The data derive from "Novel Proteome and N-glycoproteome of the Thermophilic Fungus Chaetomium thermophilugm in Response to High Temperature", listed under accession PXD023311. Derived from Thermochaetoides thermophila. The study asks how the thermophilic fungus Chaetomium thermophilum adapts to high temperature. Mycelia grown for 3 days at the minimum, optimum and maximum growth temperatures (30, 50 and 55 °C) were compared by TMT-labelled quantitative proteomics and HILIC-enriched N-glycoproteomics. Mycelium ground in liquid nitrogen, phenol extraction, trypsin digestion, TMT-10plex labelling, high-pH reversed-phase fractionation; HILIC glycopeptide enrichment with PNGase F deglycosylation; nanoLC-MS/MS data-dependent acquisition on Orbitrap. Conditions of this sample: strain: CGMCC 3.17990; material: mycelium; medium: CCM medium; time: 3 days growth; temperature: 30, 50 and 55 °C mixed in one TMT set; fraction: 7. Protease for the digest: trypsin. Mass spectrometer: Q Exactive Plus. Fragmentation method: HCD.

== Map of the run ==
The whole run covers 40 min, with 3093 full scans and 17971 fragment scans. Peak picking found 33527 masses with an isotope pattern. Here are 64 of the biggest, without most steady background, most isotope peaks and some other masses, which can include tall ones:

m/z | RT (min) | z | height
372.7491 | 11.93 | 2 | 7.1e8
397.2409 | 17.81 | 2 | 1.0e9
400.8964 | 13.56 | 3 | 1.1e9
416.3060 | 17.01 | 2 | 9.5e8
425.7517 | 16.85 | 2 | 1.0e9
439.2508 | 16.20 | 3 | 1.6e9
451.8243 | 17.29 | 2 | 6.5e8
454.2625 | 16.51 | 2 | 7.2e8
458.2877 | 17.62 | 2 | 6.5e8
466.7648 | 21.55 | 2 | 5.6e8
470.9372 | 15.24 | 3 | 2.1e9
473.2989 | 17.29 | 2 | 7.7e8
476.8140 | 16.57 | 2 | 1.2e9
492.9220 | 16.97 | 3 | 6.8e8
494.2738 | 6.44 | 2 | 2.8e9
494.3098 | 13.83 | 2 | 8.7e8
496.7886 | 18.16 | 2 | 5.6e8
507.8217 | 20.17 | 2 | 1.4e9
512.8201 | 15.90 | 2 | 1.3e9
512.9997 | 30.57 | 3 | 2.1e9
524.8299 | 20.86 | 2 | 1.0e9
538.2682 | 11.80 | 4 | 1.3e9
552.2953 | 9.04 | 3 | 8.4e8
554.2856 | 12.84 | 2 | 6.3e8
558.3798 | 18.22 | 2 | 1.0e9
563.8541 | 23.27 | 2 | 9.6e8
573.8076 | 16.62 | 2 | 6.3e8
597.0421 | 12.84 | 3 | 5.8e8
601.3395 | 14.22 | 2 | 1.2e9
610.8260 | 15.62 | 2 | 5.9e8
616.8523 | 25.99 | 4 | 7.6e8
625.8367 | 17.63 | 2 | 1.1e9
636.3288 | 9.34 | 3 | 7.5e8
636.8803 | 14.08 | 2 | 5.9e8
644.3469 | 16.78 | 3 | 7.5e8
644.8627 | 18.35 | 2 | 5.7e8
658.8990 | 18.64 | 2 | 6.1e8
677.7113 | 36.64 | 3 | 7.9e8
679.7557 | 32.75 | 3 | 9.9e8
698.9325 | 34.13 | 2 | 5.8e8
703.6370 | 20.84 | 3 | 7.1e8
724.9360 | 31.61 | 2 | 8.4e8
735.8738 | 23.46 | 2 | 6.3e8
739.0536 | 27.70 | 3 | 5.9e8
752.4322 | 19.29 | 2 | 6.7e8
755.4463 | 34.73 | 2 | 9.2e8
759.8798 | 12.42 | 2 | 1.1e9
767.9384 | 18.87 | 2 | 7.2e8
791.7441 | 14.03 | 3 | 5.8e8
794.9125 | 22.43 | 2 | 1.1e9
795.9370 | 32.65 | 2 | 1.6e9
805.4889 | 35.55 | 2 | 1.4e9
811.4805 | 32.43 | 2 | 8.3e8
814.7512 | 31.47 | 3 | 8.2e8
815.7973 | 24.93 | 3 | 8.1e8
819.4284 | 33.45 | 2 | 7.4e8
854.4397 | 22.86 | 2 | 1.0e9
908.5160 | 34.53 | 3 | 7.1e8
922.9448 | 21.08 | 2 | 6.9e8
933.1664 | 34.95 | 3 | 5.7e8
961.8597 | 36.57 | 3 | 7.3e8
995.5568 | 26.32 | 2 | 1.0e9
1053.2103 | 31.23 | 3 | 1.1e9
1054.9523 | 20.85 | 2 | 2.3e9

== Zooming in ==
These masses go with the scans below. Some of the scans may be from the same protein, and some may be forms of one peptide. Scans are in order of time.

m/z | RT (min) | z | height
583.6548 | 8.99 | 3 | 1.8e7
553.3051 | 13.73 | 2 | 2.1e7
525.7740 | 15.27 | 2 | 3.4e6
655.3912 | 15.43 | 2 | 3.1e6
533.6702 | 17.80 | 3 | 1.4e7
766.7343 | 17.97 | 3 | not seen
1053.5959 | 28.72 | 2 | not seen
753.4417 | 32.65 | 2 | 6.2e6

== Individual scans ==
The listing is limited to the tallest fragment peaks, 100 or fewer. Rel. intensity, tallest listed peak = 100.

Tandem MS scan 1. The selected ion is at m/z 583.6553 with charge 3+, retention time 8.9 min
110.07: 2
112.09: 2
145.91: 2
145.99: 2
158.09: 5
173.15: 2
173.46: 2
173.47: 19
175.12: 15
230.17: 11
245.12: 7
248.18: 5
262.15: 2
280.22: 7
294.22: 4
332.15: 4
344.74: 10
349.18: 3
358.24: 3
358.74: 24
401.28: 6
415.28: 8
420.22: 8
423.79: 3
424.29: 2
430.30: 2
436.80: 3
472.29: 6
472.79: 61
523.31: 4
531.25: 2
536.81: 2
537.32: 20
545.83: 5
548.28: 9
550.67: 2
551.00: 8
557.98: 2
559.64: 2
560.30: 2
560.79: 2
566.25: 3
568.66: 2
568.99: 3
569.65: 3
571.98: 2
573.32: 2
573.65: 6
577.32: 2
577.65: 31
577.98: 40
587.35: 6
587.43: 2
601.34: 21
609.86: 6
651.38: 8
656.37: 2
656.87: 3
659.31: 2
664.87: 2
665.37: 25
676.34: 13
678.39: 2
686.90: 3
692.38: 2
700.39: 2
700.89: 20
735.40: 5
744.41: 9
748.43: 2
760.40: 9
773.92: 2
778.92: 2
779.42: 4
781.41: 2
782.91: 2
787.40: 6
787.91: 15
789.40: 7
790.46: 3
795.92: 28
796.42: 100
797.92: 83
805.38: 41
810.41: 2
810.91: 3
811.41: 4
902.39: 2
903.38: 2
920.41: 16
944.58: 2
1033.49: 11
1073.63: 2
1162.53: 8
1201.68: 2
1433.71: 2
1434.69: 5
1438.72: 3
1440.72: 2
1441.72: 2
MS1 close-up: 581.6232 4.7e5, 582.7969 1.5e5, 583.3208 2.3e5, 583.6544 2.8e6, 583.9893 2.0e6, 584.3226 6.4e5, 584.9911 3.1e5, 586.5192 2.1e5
Ranked matches:
1) (tmt)-K(tmt)EIDEQQASSR	99%
Identified fragments: 112.09: Imm-R-NH3 | 158.09: y1-NH3 | 175.12: y1 | 230.17: whole tag | 245.12: y2-NH3 | 262.15: y2 | 294.22: b1++ | 332.15: y3-NH3 | 349.18: y3 | 358.74: b2++ | 415.28: b3++ | 420.22: y4 | 472.79: b4++ | 531.25: y5-NH3 | 537.32: b5++ | 548.28: y5 | 577.65: parent-H2O+++ | 577.98: parent-NH3+++ | 587.43: b1 | 601.34: b6++ | 656.37: b7-H2O++ | 656.87: b7-H2O++ 13C | 659.31: y6-NH3 | 665.37: b7++ | 676.34: y6 | 692.38: b8-NH3++ | 700.89: b8++ | 735.40: b9-H2O++ | 744.41: b9++ | 778.92: b10-H2O++ | 779.42: b10-H2O++ 13C | 805.38: y7 | 902.39: y8-H2O | 903.38: y8-NH3 | 920.41: y8 | 944.58: b4 | 1033.49: y9 | 1073.63: b5 | 1162.53: y10 | 1201.68: b6

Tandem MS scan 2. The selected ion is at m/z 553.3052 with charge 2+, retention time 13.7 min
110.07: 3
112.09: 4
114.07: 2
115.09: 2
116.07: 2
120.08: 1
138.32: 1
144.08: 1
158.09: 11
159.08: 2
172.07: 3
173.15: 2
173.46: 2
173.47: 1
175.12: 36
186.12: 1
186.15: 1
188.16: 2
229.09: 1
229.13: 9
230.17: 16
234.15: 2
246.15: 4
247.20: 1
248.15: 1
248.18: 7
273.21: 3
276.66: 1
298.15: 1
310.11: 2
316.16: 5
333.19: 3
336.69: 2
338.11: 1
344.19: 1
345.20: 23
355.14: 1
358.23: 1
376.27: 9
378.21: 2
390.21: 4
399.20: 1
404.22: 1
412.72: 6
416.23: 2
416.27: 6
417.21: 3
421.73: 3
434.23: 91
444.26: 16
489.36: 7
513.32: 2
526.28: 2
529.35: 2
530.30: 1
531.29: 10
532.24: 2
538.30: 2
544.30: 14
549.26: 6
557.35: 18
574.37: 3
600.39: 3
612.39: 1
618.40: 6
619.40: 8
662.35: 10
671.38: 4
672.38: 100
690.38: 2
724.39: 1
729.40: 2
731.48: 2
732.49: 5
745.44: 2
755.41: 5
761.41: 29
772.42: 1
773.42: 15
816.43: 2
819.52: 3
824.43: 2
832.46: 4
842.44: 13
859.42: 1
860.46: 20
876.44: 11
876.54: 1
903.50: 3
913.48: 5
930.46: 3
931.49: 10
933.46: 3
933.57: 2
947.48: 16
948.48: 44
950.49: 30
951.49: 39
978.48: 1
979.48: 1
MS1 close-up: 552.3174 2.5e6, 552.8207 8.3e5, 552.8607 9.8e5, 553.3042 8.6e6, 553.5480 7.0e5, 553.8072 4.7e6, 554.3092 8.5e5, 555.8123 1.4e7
Ranked matches:
1) (tmt)-DVLDTSAR	99%
Identified fragments: 112.09: Imm-R-NH3 | 158.09: y1-NH3 | 159.08: SA internal | 175.12: y1 | 229.13: y2-NH3 | 230.17: whole tag | 246.15: y2 | 316.16: y3-NH3 | 333.19: y3 | 345.20: b1 | 416.23: y4-H2O | 416.27: a2 | 417.21: y4-NH3 | 434.23: y4 | 444.26: b2 | 529.35: a3 | 532.24: y5-NH3 | 544.30: parent-H2O++ | 549.26: y5 | 557.35: b3 | 662.35: y6 | 672.38: b4 | 755.41: b5-H2O | 761.41: y7 | 773.42: b5 | 832.46: a6 | 842.44: b6-H2O | 860.46: b6 | 903.50: a7 | 913.48: b7-H2O | 931.49: b7

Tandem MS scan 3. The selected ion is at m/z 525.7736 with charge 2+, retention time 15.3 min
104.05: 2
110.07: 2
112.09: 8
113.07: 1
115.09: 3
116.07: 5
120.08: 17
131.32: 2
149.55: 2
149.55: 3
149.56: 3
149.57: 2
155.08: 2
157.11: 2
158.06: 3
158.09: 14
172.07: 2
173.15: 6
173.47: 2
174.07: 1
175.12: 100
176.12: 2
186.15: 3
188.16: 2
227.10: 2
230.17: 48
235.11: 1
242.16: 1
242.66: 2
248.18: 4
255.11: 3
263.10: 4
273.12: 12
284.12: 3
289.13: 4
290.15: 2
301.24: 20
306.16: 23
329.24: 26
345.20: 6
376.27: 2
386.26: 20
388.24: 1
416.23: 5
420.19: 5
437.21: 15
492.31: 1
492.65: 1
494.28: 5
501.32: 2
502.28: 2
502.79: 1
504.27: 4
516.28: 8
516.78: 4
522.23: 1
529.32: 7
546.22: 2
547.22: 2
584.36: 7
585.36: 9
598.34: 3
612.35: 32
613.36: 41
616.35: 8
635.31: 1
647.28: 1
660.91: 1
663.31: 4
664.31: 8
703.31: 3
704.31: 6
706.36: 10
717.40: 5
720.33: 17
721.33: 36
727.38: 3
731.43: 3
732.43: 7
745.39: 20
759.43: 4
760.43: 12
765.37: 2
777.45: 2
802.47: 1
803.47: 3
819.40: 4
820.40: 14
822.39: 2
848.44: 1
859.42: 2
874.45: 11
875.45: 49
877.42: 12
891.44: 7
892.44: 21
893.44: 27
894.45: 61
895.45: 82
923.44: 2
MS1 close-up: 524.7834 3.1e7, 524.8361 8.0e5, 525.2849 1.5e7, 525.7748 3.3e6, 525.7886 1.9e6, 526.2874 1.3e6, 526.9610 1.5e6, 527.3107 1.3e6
Ranked matches:
1) (tmt)-DALSEMR	99%
Identified fragments: 104.05: Imm-M | 112.09: Imm-R-NH3 | 157.11: y1-H2O | 158.09: y1-NH3 | 175.12: y1 | 230.17: whole tag | 289.13: y2-NH3 | 306.16: y2 | 345.20: b1 | 388.24: a2 | 416.23: b2 | 501.32: a3 | 522.23: y4 | 529.32: b3 | 598.34: b4-H2O | 616.35: b4 | 706.36: y6 | 717.40: a5 | 727.38: b5-H2O | 745.39: b5
Likely co-fragmented peptide: (tmt)-VGPEFDR, 2+, precursor 524.78. Ions: 290.15: y2 | 386.26: b2 | 437.21: y3 | 612.35: b4 | 663.31: y5 | 720.33: y6 | 759.43: b5 | 874.45: b6

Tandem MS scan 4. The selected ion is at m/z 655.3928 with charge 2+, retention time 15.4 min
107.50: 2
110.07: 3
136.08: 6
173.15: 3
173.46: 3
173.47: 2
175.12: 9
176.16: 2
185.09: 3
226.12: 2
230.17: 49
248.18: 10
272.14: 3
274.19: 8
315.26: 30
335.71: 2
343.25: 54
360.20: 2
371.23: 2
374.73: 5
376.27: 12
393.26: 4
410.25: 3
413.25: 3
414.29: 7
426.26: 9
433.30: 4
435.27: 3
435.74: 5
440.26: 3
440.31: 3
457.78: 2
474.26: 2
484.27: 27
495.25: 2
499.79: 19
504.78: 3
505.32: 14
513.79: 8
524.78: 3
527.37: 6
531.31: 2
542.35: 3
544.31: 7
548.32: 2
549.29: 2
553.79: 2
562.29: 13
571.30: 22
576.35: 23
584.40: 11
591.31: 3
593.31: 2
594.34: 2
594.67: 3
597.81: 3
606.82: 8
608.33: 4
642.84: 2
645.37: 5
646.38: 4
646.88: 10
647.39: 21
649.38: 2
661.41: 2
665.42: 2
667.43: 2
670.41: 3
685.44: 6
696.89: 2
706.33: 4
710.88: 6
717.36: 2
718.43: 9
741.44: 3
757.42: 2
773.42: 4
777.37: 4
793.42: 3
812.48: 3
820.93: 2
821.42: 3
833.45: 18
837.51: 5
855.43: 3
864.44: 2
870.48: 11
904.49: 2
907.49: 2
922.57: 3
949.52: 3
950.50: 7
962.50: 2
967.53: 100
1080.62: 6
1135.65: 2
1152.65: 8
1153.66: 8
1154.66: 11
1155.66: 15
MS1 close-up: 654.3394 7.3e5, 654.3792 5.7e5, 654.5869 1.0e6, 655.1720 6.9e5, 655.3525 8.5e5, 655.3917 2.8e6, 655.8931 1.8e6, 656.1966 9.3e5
Ranked matches:
1) (tmt)-LPPQTAIANR	99%
Identified fragments: 175.12: y1 | 230.17: whole tag | 272.14: y2-NH3 | 315.26: a1 | 343.25: b1 | 360.20: y3 | 435.74: y8++ | 440.31: b2 | 484.27: y9++ | 495.25: PPQTA internal | 608.33: PPQTAI internal | 645.37: y6 | 646.88: parent-NH3++ | 665.42: b4 | 773.42: y7 | 837.51: b6 | 870.48: y8 | 949.52: y9-H2O | 950.50: y9-NH3 | 967.53: y9

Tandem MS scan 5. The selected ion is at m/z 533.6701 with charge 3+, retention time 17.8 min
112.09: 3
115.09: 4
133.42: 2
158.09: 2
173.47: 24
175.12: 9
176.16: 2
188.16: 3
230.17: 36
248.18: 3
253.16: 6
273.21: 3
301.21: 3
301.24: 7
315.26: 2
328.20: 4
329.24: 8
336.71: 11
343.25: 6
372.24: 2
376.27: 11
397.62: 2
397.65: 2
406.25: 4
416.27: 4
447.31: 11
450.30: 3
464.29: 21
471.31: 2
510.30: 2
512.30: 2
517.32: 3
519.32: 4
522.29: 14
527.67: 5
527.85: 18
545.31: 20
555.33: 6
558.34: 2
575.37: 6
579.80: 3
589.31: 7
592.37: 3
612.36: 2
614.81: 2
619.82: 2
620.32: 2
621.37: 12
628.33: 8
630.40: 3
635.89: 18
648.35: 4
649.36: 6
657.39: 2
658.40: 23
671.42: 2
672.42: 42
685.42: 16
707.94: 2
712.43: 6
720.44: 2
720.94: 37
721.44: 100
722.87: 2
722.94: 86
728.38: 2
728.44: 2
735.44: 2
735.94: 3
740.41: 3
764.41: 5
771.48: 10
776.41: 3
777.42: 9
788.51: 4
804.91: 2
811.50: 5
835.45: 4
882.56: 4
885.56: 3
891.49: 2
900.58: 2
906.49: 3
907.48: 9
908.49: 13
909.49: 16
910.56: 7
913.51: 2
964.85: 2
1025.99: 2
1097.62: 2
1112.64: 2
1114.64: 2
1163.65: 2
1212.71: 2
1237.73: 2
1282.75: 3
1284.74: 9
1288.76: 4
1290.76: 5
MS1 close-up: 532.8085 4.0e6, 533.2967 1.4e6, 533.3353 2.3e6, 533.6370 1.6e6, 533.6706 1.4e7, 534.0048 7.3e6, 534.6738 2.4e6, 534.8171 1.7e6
Ranked matches:
1) (tmt)-VSEILRPQAK(tmt)	99%
Identified fragments: 112.09: Imm-R-NH3 | 230.17: whole tag | 301.24: a1 | 328.20: y4-NH3++ | 329.24: b1 | 336.71: y4++ | 376.27: y1 | 406.25: y5-NH3++ | 416.27: b2 | 447.31: y2 | 464.29: b6++ | 471.31: y6++ | 517.32: a3 | 527.67: parent-H2O+++ | 527.85: y7++ | 545.31: b3 | 558.34: y3-NH3 | 575.37: y3 | 592.37: y8++ | 612.36: b9++ | 630.40: a4 | 635.89: y9++ | 658.40: b4 | 672.42: y4 | 771.48: b5 | 811.50: y5-NH3 | 910.56: b6-NH3

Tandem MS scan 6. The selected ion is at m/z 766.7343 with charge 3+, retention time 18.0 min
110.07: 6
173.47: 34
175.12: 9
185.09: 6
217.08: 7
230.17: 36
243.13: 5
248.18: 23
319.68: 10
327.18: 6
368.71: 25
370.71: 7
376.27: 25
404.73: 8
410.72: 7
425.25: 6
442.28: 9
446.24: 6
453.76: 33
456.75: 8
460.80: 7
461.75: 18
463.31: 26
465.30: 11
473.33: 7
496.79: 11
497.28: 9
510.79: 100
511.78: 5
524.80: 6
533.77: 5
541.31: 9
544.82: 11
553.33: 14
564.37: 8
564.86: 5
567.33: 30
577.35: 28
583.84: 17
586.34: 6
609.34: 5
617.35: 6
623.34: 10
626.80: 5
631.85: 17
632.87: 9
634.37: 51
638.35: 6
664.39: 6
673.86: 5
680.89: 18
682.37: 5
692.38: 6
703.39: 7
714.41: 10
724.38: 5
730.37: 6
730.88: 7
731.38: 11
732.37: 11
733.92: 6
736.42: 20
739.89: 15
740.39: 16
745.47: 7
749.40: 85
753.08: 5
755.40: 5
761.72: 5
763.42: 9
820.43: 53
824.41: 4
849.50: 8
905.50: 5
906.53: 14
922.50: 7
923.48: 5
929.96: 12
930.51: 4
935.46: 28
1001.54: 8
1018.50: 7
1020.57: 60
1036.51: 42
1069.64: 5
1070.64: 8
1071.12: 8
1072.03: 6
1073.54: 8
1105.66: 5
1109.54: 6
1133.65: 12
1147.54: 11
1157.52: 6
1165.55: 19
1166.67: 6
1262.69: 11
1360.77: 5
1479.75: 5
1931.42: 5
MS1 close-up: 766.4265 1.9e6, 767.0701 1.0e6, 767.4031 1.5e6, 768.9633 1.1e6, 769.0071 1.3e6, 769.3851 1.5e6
Ranked matches: unknown

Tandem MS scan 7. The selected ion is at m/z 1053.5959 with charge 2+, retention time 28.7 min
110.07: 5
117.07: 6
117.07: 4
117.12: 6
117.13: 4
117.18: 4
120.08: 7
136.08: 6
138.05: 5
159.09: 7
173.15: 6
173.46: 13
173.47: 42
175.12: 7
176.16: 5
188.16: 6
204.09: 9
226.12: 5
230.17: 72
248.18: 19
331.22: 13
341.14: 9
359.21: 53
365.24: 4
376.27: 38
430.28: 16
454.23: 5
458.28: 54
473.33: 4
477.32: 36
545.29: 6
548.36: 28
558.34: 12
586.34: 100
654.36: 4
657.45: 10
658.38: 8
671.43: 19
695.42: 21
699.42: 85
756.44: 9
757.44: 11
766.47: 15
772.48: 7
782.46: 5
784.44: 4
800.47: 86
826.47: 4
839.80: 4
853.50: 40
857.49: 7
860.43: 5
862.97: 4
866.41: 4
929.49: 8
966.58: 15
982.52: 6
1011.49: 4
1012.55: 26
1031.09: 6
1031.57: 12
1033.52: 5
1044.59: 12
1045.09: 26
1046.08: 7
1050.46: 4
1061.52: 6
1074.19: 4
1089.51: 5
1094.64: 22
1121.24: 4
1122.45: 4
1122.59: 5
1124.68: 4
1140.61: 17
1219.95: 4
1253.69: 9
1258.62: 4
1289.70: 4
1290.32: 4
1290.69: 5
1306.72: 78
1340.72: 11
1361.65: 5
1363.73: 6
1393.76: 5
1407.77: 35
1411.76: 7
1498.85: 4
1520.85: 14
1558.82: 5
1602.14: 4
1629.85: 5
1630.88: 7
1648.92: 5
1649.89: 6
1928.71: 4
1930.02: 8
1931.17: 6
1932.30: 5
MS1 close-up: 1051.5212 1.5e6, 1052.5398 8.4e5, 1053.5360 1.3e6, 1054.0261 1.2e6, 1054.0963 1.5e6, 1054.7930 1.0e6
Ranked matches:
1) (tmt)-EVQITPDQISAFATK(tmt)	99%
Identified fragments: 120.08: Imm-F | 230.17: whole tag | 331.22: a1 | 341.14: PDQ internal | 359.21: b1 | 376.27: y1 | 430.28: a2 | 454.23: PDQI internal | 458.28: b2 | 477.32: y2 | 548.36: y3 | 558.34: a3 | 586.34: b3 | 671.43: a4 | 695.42: y4 | 699.42: b4 | 766.47: y5 | 772.48: a5 | 782.46: b5-H2O | 800.47: b5 | 853.50: y6 | 966.58: y7 | 1012.55: b7 | 1044.59: parent-H2O++ | 1045.09: parent-NH3++ | 1094.64: y8 | 1122.59: b8-H2O | 1140.61: b8 | 1253.69: b9 | 1289.70: y10-NH3 | 1290.69: y10-NH3 13C | 1306.72: y10 | 1340.72: b10 | 1393.76: b11-H2O | 1407.77: y11 | 1411.76: b11 | 1520.85: y12 | 1558.82: b12 | 1629.85: b13 | 1648.92: y13

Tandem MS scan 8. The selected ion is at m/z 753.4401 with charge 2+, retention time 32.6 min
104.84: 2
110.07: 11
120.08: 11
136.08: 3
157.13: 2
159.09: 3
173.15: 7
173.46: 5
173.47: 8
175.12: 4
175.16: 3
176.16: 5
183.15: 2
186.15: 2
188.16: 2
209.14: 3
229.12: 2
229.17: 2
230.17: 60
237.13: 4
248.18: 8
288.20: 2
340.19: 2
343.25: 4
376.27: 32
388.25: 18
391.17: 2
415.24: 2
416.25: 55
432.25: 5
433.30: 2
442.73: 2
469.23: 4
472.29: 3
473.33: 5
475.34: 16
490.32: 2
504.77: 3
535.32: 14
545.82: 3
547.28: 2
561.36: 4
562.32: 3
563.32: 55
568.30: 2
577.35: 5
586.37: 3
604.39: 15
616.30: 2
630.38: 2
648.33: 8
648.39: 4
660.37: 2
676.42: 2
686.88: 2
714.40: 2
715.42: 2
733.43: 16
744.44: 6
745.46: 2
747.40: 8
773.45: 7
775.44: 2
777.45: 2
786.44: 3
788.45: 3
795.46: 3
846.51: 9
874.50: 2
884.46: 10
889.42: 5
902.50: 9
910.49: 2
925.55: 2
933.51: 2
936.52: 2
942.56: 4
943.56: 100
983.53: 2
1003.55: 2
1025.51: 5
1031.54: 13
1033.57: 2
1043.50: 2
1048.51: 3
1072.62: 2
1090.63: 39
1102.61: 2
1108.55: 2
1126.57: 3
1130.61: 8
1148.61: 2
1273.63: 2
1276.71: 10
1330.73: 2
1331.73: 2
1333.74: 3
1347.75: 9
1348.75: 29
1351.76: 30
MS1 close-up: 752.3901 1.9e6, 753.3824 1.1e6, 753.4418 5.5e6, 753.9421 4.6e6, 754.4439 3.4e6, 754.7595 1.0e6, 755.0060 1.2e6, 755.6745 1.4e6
Ranked matches:
1) (tmt)-WFPLEEVK(tmt)	99%
Identified fragments: 120.08: Imm-F | 159.09: Imm-W | 229.12: EV internal | 230.17: whole tag | 340.19: PLE internal | 376.27: y1 | 388.25: a1 | 415.24: y5-NH3++ | 416.25: b1 | 469.23: PLEE internal | 472.29: y6++ | 475.34: y2 | 535.32: a2 | 545.82: y7++ | 563.32: b2 | 568.30: PLEEV internal | 586.37: y3-H2O | 604.39: y3 | 660.37: b3 | 715.42: y4-H2O | 733.43: y4 | 744.44: parent-H2O++ | 745.46: a4 | 773.45: b4 | 846.51: y5 | 874.50: a5 | 902.50: b5 | 925.55: y6-H2O | 943.56: y6 | 1003.55: a6 | 1031.54: b6 | 1072.62: y7-H2O | 1090.63: y7 | 1102.61: a7 | 1130.61: b7

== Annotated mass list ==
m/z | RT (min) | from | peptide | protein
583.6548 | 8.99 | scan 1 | (tmt)-K(tmt)EIDEQQASSR | BZIP domain-containing protein (G0S127)
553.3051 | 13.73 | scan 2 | (tmt)-DVLDTSAR | Transcription initiation factor TFIID subunit-like protein (G0SH10)
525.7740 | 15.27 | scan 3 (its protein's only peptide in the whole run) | (tmt)-DALSEMR | Uncharacterized protein (G0RXS0) (rests on one peptide)
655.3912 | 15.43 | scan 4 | (tmt)-LPPQTAIANR | NAD(+) diphosphatase (G0S500)
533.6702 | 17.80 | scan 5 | (tmt)-VSEILRPQAK(tmt) | BZIP domain-containing protein (G0S127)
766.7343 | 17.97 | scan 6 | unassigned | -
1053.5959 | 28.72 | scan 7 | (tmt)-EVQITPDQISAFATK(tmt) | Transcription initiation factor TFIID subunit-like protein (G0SH10)
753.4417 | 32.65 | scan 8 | (tmt)-WFPLEEVK(tmt) | NAD(+) diphosphatase (G0S500)

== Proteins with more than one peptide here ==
- Scans 1 and 5: 2 peptides of BZIP domain-containing protein (CTHT_0012120, G0S127, Chaetomium thermophilum). These scans cover residues 134-144 and 302-311 of its 340 residues.
- Scans 2 and 7: 2 peptides of Transcription initiation factor TFIID subunit-like protein (CTHT_0068280, G0SH10, Chaetomium thermophilum). These scans cover residues 265-272 and 728-742 of its 767 residues.
- Scans 4 and 8: 2 peptides of NAD(+) diphosphatase (CTHT_0023570, G0S500, Chaetomium thermophilum). These scans cover residues 358-365 and 390-399 of its 414 residues.